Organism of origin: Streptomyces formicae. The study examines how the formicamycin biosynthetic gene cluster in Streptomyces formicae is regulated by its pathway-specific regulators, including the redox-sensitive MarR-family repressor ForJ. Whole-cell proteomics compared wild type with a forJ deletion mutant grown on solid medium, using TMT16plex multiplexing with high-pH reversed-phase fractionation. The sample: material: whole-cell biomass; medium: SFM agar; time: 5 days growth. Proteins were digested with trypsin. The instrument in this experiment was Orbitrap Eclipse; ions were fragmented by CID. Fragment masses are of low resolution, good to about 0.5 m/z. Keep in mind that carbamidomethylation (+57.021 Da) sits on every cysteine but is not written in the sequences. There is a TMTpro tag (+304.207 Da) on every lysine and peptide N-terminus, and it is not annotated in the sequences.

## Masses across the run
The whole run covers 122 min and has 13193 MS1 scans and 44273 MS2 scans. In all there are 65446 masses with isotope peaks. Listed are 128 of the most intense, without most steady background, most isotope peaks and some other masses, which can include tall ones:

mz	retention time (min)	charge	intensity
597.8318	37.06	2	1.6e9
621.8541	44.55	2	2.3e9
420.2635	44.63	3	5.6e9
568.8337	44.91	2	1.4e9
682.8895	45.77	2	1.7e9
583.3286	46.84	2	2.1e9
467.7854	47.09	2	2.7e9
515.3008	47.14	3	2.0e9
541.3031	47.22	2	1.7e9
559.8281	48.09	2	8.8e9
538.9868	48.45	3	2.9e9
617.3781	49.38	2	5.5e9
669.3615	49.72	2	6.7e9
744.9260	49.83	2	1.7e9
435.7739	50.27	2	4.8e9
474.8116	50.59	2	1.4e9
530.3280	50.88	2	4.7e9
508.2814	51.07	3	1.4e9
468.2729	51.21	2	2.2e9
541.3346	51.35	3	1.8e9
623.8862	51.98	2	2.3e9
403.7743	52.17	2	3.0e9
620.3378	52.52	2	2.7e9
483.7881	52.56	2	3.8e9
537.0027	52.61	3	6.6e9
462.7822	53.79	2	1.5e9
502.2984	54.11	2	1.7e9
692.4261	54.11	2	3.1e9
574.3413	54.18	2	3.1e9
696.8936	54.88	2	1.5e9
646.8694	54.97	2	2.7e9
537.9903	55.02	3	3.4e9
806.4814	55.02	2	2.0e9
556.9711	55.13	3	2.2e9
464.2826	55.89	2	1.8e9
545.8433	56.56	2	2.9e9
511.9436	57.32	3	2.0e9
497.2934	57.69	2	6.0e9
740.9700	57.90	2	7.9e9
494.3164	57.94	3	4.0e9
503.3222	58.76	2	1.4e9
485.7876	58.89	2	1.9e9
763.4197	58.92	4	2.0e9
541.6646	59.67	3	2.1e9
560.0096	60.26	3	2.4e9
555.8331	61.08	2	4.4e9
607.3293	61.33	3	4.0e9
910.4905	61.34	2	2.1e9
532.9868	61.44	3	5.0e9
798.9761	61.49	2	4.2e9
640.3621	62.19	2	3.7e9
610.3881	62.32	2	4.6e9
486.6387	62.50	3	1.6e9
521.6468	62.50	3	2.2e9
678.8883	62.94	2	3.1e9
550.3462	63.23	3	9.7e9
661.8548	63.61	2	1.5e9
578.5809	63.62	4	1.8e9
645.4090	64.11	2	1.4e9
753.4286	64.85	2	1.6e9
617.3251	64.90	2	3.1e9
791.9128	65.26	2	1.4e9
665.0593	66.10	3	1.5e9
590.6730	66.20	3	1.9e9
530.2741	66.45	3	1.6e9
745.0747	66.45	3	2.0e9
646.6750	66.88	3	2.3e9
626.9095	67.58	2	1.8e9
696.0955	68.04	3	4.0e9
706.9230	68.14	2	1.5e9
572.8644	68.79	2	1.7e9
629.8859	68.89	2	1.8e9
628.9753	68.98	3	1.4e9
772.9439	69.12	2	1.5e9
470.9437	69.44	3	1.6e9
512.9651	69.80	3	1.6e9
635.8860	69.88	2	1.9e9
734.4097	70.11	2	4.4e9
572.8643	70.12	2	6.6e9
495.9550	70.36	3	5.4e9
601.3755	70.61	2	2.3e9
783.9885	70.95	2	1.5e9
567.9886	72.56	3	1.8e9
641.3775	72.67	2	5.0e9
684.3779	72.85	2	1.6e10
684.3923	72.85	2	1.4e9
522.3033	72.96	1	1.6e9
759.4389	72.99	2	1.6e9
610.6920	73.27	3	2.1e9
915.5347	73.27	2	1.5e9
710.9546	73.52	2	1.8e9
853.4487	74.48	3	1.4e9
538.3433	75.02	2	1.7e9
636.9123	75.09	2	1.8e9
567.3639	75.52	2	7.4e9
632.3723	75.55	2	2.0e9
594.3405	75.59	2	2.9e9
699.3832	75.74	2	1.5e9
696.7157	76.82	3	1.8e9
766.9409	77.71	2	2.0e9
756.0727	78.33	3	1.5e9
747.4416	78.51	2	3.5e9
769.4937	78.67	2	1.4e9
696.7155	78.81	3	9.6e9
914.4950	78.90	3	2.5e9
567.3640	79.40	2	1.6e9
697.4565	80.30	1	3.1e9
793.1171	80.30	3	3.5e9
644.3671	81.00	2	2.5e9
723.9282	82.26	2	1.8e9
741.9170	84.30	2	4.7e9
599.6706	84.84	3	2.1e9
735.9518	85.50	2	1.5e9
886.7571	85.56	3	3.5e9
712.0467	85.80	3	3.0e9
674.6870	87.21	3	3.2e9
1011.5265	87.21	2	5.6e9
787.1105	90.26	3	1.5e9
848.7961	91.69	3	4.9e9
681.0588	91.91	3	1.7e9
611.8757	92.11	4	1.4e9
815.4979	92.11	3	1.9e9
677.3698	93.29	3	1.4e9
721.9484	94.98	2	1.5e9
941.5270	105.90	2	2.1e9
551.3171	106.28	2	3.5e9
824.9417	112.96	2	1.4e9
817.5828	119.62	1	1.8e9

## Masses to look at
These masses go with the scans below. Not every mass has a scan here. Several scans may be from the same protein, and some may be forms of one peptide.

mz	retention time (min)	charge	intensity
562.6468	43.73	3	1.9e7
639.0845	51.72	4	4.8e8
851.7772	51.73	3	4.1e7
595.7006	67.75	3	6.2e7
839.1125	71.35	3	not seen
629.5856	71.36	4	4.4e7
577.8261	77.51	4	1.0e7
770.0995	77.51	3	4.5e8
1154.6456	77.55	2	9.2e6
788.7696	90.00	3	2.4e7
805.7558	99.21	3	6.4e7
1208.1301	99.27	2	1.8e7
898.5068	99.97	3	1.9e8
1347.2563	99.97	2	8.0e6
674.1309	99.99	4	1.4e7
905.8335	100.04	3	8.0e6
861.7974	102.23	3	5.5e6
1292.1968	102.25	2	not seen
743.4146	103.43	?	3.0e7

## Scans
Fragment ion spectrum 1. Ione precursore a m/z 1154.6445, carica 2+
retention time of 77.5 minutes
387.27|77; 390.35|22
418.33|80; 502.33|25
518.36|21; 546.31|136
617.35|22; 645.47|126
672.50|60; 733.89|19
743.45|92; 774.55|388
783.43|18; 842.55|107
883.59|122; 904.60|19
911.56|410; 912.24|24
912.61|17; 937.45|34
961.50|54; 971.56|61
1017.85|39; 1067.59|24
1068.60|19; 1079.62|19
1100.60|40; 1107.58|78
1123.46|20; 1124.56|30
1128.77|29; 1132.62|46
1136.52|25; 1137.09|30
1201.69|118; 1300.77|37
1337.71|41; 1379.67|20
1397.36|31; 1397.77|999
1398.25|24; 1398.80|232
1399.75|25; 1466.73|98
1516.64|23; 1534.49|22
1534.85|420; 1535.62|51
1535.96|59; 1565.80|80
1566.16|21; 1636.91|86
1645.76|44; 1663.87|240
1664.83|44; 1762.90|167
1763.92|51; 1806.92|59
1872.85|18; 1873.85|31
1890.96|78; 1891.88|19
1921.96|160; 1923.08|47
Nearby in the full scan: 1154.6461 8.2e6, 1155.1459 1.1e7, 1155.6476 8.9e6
Fragment matches: y3 (387.27); a1 (390.35); b1 (418.33); y4 (502.33); a2 (518.36); b2 (546.31); a3 (617.35); b3 (645.47); y6 (672.50); y7 (743.45); b4 (774.55); y8 (842.55); a5 (883.59); b5 (911.56); b15²⁺ (961.50); y9 (971.56); b17²⁺ (1067.59); a7 (1079.62); y10 (1100.60); b7 (1107.58); y11 (1201.69); y12 (1300.77); b9 (1337.71); y13-H2O (1379.67); y13 (1397.77); b10 (1466.73); y14 (1534.85); b11 (1565.80); b12 (1636.91); y15 (1663.87); y15 iso1 (1664.83); y16 (1762.90); y16 iso1 (1763.92); b14 (1806.92); y17 (1890.96); y17 iso1 (1891.88); b15 (1921.96); b15 iso1 (1923.08)
Sequence: LQVEHPVTEEVAGIDLVR (prob. 99%)

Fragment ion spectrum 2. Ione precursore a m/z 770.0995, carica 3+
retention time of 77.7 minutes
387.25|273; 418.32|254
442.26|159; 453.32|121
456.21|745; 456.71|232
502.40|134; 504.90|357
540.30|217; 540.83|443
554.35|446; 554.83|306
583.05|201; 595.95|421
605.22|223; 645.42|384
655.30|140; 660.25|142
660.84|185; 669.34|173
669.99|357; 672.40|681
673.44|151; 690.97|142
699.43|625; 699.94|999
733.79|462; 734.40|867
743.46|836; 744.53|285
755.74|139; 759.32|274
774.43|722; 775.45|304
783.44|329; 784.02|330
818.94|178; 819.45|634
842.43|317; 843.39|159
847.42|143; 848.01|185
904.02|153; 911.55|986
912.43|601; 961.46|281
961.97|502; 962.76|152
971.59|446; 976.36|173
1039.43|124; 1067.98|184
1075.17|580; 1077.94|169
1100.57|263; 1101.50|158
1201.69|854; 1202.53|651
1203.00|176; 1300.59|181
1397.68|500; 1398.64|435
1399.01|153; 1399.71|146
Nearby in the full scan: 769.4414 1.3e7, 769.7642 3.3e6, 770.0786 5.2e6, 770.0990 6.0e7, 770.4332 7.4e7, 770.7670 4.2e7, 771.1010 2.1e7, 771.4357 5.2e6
The same neutral mass as scan 1, in a different charge state and at about the same time. Recurring here: that scan's y6, y7, y8, y9, y10, y11, y12 and y13.
Fragment matches: y3 (387.25); b1 (418.32); b5²⁺ (456.21); y4 (502.40); b6²⁺ (504.90); b7²⁺ (554.35); b3 (645.42); y6-NH3 (655.30); b9-NH3²⁺ or b9-H2O²⁺ (660.84); b9²⁺ (669.34); y6 (672.40); y6 iso1 (673.44); y13²⁺ (699.43); b10²⁺ (733.79); y7 (743.46); y7 iso1 (744.53); b4 (774.43); b4 iso1 (775.45); b11²⁺ (783.44); b12²⁺ (818.94); y8 (842.43); y8 iso1 (843.39); b13²⁺ (847.42); b14²⁺ (904.02); b5 (911.55); b5 iso1 (912.43); b15²⁺ (961.97); y9 (971.59); b17²⁺ (1067.98); y10 (1100.57); y10 iso1 (1101.50); y11 (1201.69); y11 iso1 (1202.53); y12 (1300.59); y13 (1397.68); y13 iso1 (1398.64)
Sequence: LQVEHPVTEEVAGIDLVR (prob. 99%)

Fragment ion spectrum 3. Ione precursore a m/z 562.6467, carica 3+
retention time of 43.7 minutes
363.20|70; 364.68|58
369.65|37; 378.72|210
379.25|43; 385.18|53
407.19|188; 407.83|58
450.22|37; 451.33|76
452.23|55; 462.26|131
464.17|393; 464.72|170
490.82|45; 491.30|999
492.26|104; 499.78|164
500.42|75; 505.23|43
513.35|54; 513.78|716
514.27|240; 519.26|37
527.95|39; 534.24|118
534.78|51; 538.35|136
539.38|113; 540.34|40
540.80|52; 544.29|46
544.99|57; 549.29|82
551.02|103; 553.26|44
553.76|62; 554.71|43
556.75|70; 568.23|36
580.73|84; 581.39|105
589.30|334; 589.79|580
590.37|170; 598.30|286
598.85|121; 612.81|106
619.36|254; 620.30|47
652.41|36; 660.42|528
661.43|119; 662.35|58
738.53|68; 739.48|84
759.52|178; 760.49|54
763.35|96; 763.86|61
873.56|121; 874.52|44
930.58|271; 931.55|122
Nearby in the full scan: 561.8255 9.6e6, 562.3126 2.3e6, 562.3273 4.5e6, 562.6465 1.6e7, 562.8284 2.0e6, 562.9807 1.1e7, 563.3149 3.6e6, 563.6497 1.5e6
Fragment matches: y3 (363.20); b4²⁺ (378.72); b5²⁺ (407.19); y4 (462.26); b6²⁺ (464.17); b2 (491.30); b2 iso1 (492.26); b7²⁺ (513.78); y10²⁺ (534.24); y5-NH3 (544.29); y11-H2O²⁺ (589.30); y11²⁺ (598.30); b9²⁺ (612.81); b3 (619.36); b3 iso1 (620.30); y6 (660.42); y6 iso1 (661.43); y7 (759.52); y7 iso1 (760.49); y8 (873.56); y8 iso1 (874.52); y9 (930.58); y9 iso1 (931.55)
Sequence: ADQHGNVVVVSTR (prob. 99%)

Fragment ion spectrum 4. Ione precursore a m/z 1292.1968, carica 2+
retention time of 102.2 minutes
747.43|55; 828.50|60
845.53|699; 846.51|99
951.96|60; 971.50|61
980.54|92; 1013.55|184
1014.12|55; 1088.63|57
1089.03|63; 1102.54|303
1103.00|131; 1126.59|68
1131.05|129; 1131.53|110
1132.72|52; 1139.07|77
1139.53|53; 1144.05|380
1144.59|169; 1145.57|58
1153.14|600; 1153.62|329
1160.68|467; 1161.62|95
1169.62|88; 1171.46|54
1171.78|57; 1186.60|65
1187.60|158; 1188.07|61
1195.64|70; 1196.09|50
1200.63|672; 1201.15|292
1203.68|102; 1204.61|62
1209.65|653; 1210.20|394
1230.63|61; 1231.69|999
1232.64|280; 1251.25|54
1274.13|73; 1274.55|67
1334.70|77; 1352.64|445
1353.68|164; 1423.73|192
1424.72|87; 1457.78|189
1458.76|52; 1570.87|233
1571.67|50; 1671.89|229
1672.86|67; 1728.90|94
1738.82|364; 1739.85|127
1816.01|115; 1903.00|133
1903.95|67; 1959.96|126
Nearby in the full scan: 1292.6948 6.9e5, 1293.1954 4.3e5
Fragment matches: b5-NH3 (828.50); b5 (845.53); b5 iso1 (846.51); b16²⁺ (951.96); b17²⁺ (980.54); b7 or y10 (1013.55); b19²⁺ (1102.54); y11 (1126.59); b20²⁺ (1153.14); b8 (1160.68); b8 iso1 (1161.62); a9 (1203.68); b21²⁺ (1209.65); b9 (1231.69); b9 iso1 (1232.64); y13-H2O (1334.70); y13 (1352.64); y13 iso1 (1353.68); y14 (1423.73); y14 iso1 (1424.72); b11 (1457.78); b11 iso1 (1458.76); b12 (1570.87); b13 (1671.89); b13 iso1 (1672.86); b14 (1728.90); y17 (1738.82); y17 iso1 (1739.85); b15 (1816.01); b16 (1903.00); b16 iso1 (1903.95); b17 (1959.96)
Sequence: AVVRDPAFAPELTGSSGPFTIF (prob. 99%)

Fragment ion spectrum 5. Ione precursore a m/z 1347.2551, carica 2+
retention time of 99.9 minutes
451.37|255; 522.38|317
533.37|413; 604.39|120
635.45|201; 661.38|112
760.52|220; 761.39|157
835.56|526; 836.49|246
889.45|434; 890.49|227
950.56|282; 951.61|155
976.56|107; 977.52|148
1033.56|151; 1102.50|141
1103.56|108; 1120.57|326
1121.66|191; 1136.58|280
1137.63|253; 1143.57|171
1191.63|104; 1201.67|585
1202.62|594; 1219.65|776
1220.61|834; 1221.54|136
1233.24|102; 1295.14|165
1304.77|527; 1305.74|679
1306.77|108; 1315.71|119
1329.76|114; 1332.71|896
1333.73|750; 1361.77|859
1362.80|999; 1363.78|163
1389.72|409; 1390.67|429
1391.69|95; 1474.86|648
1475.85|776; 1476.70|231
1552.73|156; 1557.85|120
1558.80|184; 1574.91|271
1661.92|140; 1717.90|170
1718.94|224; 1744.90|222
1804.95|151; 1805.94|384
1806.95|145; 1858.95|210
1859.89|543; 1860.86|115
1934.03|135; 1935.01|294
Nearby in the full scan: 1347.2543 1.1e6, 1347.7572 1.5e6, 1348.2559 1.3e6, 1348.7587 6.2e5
Fragment matches: y1 (451.37); y2 (522.38); b2 (533.37); b3 (604.39); y3 (635.45); b4 (661.38); b5 (760.52); y5 (835.56); y5 iso1 (836.49); b6 (889.45); b6 iso1 (890.49); y6 (950.56); y6 iso1 (951.61); b7 (976.56); b8 (1033.56); b9-H2O (1102.50); b9-H2O iso1 (1103.56); b9 (1120.57); b9 iso1 (1121.66); y7 (1136.58); y7 iso1 (1137.63); a10 (1191.63); b10-H2O (1201.67); b10 (1219.65); y9 (1304.77); b11 (1332.71); b11 iso1 (1333.73); y10 (1361.77); b12 (1389.72); b12 iso1 (1390.67); y11 (1474.86); b14 (1557.85); y14 (1717.90); y14 iso1 (1718.94); y15 (1804.95); b16 (1858.95); y16 (1934.03)
Sequence: LDAGVESGSVIGPAWDSLLAK (prob. 99%)

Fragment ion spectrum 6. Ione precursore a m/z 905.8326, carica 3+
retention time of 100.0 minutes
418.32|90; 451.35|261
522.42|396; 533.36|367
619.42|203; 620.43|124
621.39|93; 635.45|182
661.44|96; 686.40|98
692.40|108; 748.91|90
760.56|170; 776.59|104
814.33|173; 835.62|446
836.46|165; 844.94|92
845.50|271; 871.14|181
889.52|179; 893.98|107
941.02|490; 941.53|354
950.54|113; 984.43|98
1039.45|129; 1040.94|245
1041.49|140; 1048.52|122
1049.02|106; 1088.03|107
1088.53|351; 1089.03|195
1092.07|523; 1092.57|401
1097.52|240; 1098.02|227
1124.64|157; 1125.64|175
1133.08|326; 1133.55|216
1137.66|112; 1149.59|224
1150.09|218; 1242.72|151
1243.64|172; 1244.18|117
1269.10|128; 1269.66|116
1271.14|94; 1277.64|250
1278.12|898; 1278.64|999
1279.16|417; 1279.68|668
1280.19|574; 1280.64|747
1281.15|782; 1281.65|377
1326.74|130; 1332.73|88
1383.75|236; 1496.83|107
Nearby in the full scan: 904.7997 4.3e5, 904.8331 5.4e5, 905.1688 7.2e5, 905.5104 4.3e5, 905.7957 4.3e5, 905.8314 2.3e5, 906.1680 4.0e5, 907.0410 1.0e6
Against scan 5, the neutral mass is about 21.98 Da heavier. Recurring here: that scan's b4, b5, b6, b11, y1, y2, y3 and y5. Shifted by that mass: that scan's y9 to 1326.74, y10 to 1383.75, y11 to 1496.83.
Fragment matches: b1 (418.32); y1 (451.35); y2 (522.42); b2 (533.36); y3 (635.45); b4 (661.44); b12-H2O²⁺ (686.40); y10²⁺ (692.40); y11²⁺ (748.91); b5 (760.56); y5 (835.62); y5 iso1 (836.46); b6 (889.52); b16²⁺ (941.02); b17²⁺ (984.43); b18²⁺ (1040.94); b19-H2O²⁺ (1088.53); y19²⁺ (1092.07); b19²⁺ (1097.52); b20²⁺ (1133.08); y20²⁺ (1149.59); y9 (1326.74); b11 (1332.73); y10 (1383.75); y11 (1496.83)
Sequence: LDAGVESGSVIGPAWDSLLAK with a sodium ion in place of a proton (+21.982 Da) (unlocalised) (prob. 90%)

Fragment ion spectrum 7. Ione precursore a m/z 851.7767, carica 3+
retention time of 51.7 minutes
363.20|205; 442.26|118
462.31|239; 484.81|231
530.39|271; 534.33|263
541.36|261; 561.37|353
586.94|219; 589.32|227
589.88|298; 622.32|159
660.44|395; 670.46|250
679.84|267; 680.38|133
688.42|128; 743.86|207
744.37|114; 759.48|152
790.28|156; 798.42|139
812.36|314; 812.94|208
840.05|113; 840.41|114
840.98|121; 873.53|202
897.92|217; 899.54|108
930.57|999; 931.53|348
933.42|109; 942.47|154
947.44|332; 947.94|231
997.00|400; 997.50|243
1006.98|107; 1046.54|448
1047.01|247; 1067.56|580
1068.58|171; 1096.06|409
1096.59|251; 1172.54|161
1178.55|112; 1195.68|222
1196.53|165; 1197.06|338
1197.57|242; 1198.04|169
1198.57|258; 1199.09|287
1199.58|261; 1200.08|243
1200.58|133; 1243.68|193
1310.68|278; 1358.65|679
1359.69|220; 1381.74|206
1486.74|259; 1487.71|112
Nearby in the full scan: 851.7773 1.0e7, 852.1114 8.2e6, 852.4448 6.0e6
Compared with scan 3, the neutral mass is about 867.39 Da heavier. Shared peaks include scan 3's y3, y4, y6, y7, y8, y9 and y10²⁺. Moved by the same mass, divided by the ion's charge: that scan's b2 to 1358.65 (b9 here), b3 to 1486.74 (b10 here), b4²⁺ to 812.36 (b11²⁺ here), b5²⁺ to 840.98 (b12²⁺ here), b6²⁺ to 897.92 (b13²⁺ here).
Fragment matches: y3 (363.20); b1 (442.26); y4 (462.31); b6²⁺ (530.39); y10²⁺ (534.33); b2 (541.36); y5 (561.37); b7²⁺ (586.94); b8²⁺ (622.32); y6 (660.44); b3 (670.46); b9²⁺ (679.84); b10²⁺ (743.86); y7 (759.48); b11²⁺ (812.36); b12²⁺ (840.98); y8 (873.53); b13²⁺ (897.92); b5 (899.54); y9 (930.57); y9 iso1 (931.53); y17²⁺ (942.47); b14²⁺ (947.44); b15²⁺ (997.00); y18²⁺ (1006.98); b16²⁺ (1046.54); y10 (1067.56); y10 iso1 (1068.58); b17²⁺ (1096.06); b7 (1172.54); y11 (1195.68); y11 iso1 (1196.53); b8 (1243.68); y12 (1310.68); b9 (1358.65); b9 iso1 (1359.69); y13 (1381.74); b10 (1486.74); b10 iso1 (1487.71)
Sequence: HVETQCLADQHGNVVVVSTR (prob. 99%)

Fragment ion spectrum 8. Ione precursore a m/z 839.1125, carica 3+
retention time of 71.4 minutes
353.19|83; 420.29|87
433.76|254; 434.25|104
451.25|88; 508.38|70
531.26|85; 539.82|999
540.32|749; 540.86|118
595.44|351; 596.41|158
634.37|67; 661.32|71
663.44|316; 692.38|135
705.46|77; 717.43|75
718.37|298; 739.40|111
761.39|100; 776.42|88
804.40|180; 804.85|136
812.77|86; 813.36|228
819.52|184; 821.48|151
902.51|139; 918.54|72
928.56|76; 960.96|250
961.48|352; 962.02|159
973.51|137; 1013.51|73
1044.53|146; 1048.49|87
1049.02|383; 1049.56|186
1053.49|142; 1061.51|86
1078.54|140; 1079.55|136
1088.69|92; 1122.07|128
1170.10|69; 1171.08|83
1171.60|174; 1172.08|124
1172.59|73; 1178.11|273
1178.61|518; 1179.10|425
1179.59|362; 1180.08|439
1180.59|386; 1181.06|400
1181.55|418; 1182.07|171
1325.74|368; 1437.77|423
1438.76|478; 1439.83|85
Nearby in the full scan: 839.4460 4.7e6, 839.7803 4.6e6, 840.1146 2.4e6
Fragment matches: b1 (420.29); y7²⁺ (433.76); y9²⁺ (539.82); y5 (595.44); y5 iso1 (596.41); b4 (661.32); y6-H2O (692.38); y12-H2O²⁺ (705.46); b6 (819.52); b7 (918.54); b16²⁺ (961.48); y19²⁺ (1013.51); y20²⁺ (1049.02); b18²⁺ (1053.49); y9-NH3 (1061.51); y9 (1078.54); b9 (1088.69); b19²⁺ (1122.07); b20²⁺ (1171.60); b12 (1437.77)
Sequence: DAGIASVAVYADPDRDALHVR (prob. 99%)

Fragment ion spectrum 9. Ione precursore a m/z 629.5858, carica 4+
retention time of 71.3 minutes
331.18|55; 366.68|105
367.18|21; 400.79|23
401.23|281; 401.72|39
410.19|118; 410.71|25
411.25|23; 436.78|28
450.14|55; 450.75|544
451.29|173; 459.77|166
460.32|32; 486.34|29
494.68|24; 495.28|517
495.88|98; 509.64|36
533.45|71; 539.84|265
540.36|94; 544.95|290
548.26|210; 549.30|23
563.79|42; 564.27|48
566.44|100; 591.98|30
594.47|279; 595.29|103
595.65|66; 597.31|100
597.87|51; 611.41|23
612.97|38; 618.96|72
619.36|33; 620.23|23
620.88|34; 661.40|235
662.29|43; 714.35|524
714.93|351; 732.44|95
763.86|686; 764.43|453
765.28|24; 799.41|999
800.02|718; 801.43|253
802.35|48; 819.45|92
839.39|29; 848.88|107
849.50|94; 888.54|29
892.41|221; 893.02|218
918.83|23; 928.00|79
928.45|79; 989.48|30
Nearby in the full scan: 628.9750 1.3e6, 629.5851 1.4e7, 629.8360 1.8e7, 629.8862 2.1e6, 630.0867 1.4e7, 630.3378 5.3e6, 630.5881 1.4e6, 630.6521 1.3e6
Same neutral mass as scan 8, at another charge and at about the same time. Recurring here: scan 8's b4, b6 and y9²⁺.
Fragment matches: b8²⁺ (495.28); y9²⁺ (539.84); b9²⁺ (544.95); b3 (548.26); b3 iso1 (549.30); y15³⁺ (566.44); y10²⁺ (597.31); b4 (661.40); b4 iso1 (662.29); y12²⁺ (714.35); b5 (732.44); y13²⁺ (763.86); y14²⁺ (799.41); b6-H2O (801.43); b6-H2O iso1 (802.35); b6 (819.45); y15²⁺ (848.88); y16²⁺ (892.41); y17²⁺ (928.00); b8 (989.48)
Sequence: DAGIASVAVYADPDRDALHVR (prob. 99%)

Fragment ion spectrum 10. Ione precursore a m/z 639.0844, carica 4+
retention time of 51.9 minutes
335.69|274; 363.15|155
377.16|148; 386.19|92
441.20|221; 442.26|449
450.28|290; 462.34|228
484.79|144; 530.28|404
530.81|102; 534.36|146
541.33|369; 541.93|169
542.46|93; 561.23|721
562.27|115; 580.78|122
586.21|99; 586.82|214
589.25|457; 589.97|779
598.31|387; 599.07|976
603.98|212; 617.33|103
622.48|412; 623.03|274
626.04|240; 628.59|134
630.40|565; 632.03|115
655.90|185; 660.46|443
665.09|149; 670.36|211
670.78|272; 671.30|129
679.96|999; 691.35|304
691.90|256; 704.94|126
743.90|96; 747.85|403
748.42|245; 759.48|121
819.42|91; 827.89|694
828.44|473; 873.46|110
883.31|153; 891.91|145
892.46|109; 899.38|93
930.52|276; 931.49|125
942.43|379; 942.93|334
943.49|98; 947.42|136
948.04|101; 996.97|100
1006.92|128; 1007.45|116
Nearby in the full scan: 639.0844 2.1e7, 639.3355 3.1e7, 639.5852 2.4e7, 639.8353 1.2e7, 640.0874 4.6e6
The same neutral mass as scan 7, at another charge and at about the same time. Shared peaks include scan 7's y5, y6, y7, y8, y9, y10²⁺, y17²⁺ and y18²⁺.
Fragment matches: b3²⁺ (335.69); y3 (363.15); b4²⁺ (386.19); b1 (442.26); b5²⁺ (450.28); y4 (462.34); b6²⁺ (530.28); y10²⁺ (534.36); b2 (541.33); y5 (561.23); y5 iso1 (562.27); b7²⁺ (586.82); y11²⁺ (598.31); b8²⁺ (622.48); y12²⁺ (655.90); y6 (660.46); b3 (670.36); b9²⁺ (679.96); y13²⁺ (691.35); b10²⁺ (743.90); y14²⁺ (747.85); y7 (759.48); y15²⁺ (827.89); y8 (873.46); y16²⁺ (891.91); b5 (899.38); y9 (930.52); y9 iso1 (931.49); y17²⁺ (942.43); b14²⁺ (947.42); b15²⁺ (996.97); y18²⁺ (1006.92)
Sequence: HVETQCLADQHGNVVVVSTR (prob. 99%)

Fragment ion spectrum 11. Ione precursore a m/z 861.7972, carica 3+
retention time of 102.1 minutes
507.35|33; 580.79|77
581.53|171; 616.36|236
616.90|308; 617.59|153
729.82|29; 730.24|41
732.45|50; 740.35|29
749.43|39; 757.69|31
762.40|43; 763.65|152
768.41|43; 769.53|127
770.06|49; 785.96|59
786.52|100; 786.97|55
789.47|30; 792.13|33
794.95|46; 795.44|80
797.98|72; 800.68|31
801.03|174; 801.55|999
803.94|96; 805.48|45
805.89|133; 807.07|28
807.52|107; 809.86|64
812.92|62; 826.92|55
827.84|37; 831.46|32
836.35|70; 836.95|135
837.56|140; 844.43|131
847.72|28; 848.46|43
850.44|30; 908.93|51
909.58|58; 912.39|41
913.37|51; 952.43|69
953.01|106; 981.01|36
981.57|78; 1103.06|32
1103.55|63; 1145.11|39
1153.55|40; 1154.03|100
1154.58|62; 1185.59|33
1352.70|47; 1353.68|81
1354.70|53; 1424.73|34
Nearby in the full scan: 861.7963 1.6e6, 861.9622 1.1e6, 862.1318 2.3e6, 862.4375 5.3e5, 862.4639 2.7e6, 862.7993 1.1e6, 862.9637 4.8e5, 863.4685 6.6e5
Fragment matches: b9²⁺ (616.36); y7 (768.41); b13²⁺ (836.95); y8-H2O (837.56); y9 (912.39); y13 (1352.70)
Sequence: AVVRDPAFAPELTGSSGPFTIF (prob. 90%)

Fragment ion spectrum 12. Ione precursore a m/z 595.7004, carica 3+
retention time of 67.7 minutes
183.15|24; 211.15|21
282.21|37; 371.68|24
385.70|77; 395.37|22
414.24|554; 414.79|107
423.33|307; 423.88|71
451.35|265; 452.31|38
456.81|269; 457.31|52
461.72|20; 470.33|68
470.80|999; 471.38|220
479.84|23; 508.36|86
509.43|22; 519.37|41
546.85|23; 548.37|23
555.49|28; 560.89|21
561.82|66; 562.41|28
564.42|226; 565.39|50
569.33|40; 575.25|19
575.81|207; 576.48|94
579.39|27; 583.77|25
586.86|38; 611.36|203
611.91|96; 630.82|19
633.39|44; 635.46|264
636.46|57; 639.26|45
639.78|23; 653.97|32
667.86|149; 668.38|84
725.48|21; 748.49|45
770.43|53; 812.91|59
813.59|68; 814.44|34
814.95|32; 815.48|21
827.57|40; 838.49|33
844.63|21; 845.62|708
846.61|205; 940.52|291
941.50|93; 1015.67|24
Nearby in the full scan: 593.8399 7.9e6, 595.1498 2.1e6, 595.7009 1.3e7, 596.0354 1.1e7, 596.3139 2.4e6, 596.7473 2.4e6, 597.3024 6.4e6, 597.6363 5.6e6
Fragment matches: b4²⁺ (385.70); b5²⁺ (414.24); y5²⁺ (423.33); y1 (451.35); y1 iso1 (452.31); b6²⁺ (470.80); y6²⁺ (479.84); y7²⁺ (508.36); b7²⁺ (519.37); y2 (564.42); y2 iso1 (565.39); b8²⁺ (575.81); b9²⁺ (611.36); b3 (633.39); y3 (635.46); y3 iso1 (636.46); b10²⁺ (667.86); y4 (748.49); b4 (770.43); y5 (845.62); y5 iso1 (846.61); b6 (940.52); b6 iso1 (941.50); y7 (1015.67)
Sequence: AQEHGLPIAIK (prob. 99%)

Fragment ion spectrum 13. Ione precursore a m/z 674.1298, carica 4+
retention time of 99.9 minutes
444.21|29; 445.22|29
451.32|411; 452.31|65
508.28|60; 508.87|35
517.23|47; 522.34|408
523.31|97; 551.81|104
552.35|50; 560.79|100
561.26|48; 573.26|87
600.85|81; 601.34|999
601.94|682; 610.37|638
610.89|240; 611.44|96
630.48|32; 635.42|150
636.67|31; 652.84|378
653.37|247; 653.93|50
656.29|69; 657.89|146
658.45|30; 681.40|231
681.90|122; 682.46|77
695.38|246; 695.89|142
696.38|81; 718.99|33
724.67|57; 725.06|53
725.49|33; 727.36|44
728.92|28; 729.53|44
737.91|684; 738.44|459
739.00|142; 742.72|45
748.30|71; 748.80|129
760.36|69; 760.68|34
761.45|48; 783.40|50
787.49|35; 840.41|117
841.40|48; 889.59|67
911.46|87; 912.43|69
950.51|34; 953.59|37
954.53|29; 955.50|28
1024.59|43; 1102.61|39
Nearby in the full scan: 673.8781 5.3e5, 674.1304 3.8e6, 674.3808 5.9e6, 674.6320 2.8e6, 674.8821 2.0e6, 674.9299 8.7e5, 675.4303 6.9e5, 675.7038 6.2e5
The same neutral mass as scan 5, at another charge and at about the same time. Recurring here: that scan's b5, b6, y1, y2, y3 and y6.
Fragment matches: y1 (451.32); y1 iso1 (452.31); y2 (522.34); y2 iso1 (523.31); b9²⁺ (560.79); b10-H2O²⁺ (601.34); b10²⁺ (610.37); y3 (635.42); y9²⁺ (652.84); b11-H2O²⁺ (657.89); y10²⁺ (681.40); b12²⁺ (695.38); y11²⁺ (737.91); b5 (760.36); y12²⁺ (787.49); b6 (889.59); y6 (950.51); b9-H2O (1102.61)
Sequence: LDAGVESGSVIGPAWDSLLAK (prob. 99%)

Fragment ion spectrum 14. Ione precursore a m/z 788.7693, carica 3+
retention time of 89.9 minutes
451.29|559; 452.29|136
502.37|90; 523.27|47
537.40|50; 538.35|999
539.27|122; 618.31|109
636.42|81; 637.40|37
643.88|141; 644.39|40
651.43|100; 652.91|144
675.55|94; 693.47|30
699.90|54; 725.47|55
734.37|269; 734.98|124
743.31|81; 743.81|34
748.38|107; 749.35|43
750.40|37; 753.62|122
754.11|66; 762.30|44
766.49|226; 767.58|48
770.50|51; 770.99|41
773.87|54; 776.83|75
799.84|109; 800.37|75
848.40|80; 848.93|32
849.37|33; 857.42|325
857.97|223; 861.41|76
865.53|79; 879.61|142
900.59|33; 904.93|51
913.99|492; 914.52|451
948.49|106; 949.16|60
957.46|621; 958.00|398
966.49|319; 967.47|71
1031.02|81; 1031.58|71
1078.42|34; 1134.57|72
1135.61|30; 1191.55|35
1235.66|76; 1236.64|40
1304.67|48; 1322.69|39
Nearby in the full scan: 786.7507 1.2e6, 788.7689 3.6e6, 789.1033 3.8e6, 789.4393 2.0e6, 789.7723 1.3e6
Fragment matches: y1 (451.29); b2 (523.27); y2 (538.35); y2 iso1 (539.27); b10²⁺ or b3-H2O (618.31); b3 (636.42); b3 iso1 (637.40); y3 (651.43); b11-H2O²⁺ (652.91); b4 (693.47); y10²⁺ (699.90); b12-H2O²⁺ (734.37); b12²⁺ (743.31); y4-H2O (748.38); y4-H2O iso1 (749.35); y4 (766.49); y4 iso1 (767.58); b13²⁺ (799.84); b14²⁺ (857.42); b6 (865.53); y5 (879.61); b15-H2O²⁺ (904.93); b15²⁺ (913.99); b16²⁺ or y16²⁺ (957.46); b7 (966.49); b7 iso1 (967.47); b9 (1134.57); b9 iso1 (1135.61); b10 (1235.66); b10 iso1 (1236.64); b11-H2O (1304.67); b11 (1322.69)
Sequence: FALGGDTPATSYLDISK (prob. 99%)

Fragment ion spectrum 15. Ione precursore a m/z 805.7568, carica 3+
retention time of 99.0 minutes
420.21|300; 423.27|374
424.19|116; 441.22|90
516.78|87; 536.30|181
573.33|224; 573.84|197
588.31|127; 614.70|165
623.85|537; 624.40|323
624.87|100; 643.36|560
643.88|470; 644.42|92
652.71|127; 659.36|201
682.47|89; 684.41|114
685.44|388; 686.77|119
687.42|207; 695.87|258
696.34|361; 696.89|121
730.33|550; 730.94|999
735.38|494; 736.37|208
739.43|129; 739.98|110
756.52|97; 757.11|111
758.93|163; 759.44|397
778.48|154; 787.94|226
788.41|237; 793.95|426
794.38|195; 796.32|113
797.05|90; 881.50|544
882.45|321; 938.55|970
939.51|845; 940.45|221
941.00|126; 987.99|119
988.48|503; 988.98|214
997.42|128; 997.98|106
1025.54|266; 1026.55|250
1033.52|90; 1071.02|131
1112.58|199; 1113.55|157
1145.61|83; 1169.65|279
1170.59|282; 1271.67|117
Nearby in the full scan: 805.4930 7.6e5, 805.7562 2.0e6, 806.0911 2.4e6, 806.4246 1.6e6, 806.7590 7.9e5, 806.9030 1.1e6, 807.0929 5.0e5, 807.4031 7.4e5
Fragment matches: b1 (420.21); y3 (423.27); y3 iso1 (424.19); y7²⁺ (441.22); y4 (536.30); b3 (588.31); b10-H2O²⁺ (643.36); b10²⁺ (652.71); b11²⁺ (696.34); b12-H2O²⁺ (730.33); b4 (735.38); b4 iso1 (736.37); b12²⁺ (739.43); y14²⁺ (757.11); b13-H2O²⁺ (758.93); a5 (778.48); b5-H2O (788.41); y7 (881.50); y7 iso1 (882.45); y8 (938.55); b17-H2O²⁺ (987.99); y9 (1025.54); b18²⁺ (1071.02); y10 (1112.58); y10 iso1 (1113.55); b8 (1145.61); y11 (1169.65)
Sequence: DPAFAPELTGSSGPFTIFTR (prob. 99%)

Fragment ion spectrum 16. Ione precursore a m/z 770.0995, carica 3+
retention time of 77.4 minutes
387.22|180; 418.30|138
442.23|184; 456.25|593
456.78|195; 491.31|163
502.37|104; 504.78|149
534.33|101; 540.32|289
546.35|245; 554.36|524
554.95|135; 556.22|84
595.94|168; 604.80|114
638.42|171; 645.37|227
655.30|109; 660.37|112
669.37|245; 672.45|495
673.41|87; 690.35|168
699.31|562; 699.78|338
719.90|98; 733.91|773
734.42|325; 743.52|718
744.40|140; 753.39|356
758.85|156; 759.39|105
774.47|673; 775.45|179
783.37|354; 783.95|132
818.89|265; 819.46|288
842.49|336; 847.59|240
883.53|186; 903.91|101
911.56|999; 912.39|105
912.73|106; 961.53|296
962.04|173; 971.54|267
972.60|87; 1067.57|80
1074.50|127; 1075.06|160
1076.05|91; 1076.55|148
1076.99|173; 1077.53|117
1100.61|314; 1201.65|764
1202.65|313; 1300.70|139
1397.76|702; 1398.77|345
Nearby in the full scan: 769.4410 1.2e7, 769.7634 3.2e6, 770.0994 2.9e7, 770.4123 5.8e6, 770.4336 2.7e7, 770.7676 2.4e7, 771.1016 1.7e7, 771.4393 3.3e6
Same precursor as scan 2 and at about the same time. Shared peaks include scan 2's y7, y8, y9, y10, y11, y12, y13 and y13²⁺.
Fragment matches: y3 (387.22); b1 (418.30); b5²⁺ (456.25); y4 (502.37); b6²⁺ (504.78); b2 (546.35); b7²⁺ (554.36); b8²⁺ (604.80); b3 (645.37); b9-H2O²⁺ (660.37); b9²⁺ (669.37); y6 (672.45); y6 iso1 (673.41); y13²⁺ (699.31); b10²⁺ (733.91); y7 (743.52); y7 iso1 (744.40); b4 (774.47); b4 iso1 (775.45); b11²⁺ (783.37); b12²⁺ (818.89); y8 (842.49); b13²⁺ (847.59); a5 (883.53); b14²⁺ (903.91); b5 (911.56); b5 iso1 (912.39); b15²⁺ (961.53); y9 (971.54); y9 iso1 (972.60); b17²⁺ (1067.57); y10 (1100.61); y11 (1201.65); y11 iso1 (1202.65); y12 (1300.70); y13 (1397.76); y13 iso1 (1398.77)
Sequence: LQVEHPVTEEVAGIDLVR (prob. 99%)

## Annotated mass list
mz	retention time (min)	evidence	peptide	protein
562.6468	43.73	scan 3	ADQHGNVVVVSTR	biotin carboxylase (A0A291QF60)
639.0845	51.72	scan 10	HVETQCLADQHGNVVVVSTR	biotin carboxylase (A0A291QF60)
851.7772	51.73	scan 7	HVETQCLADQHGNVVVVSTR	biotin carboxylase (A0A291QF60)
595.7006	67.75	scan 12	AQEHGLPIAIK	biotin carboxylase (A0A291QF60)
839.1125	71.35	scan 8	DAGIASVAVYADPDRDALHVR	biotin carboxylase (A0A291QF60)
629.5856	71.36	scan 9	DAGIASVAVYADPDRDALHVR	biotin carboxylase (A0A291QF60)
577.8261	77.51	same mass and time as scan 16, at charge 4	LQVEHPVTEEVAGIDLVR	biotin carboxylase (A0A291QF60)
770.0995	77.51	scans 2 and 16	LQVEHPVTEEVAGIDLVR	biotin carboxylase (A0A291QF60)
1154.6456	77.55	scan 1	LQVEHPVTEEVAGIDLVR	biotin carboxylase (A0A291QF60)
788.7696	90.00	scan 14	FALGGDTPATSYLDISK	biotin carboxylase (A0A291QF60)
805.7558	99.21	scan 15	DPAFAPELTGSSGPFTIFTR	biotin carboxylase (A0A291QF60)
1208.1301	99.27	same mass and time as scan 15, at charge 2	DPAFAPELTGSSGPFTIFTR	biotin carboxylase (A0A291QF60)
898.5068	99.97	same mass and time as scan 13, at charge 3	LDAGVESGSVIGPAWDSLLAK	biotin carboxylase (A0A291QF60)
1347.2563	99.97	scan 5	LDAGVESGSVIGPAWDSLLAK	biotin carboxylase (A0A291QF60)
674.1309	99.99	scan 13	LDAGVESGSVIGPAWDSLLAK	biotin carboxylase (A0A291QF60)
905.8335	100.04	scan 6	LDAGVESGSVIGPAWDSLLAK, carrying a sodium ion in place of a proton (+21.982 Da) at an undetermined site	biotin carboxylase (A0A291QF60)
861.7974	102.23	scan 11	AVVRDPAFAPELTGSSGPFTIF	biotin carboxylase (A0A291QF60)
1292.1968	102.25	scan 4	AVVRDPAFAPELTGSSGPFTIF	biotin carboxylase (A0A291QF60)
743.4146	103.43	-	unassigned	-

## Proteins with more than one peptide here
- Scans 1, 2, 3, 4, 5, 6, 7, 8, 9, 10, 11, 12, 13, 14, 15 and 16: 9 peptides of biotin carboxylase (KY5_5057c, A0A291QF60). These scans cover residues 22-42, 48-64, 147-157, 207-226, 292-309, 365-385 and 421-444 of its 591 residues.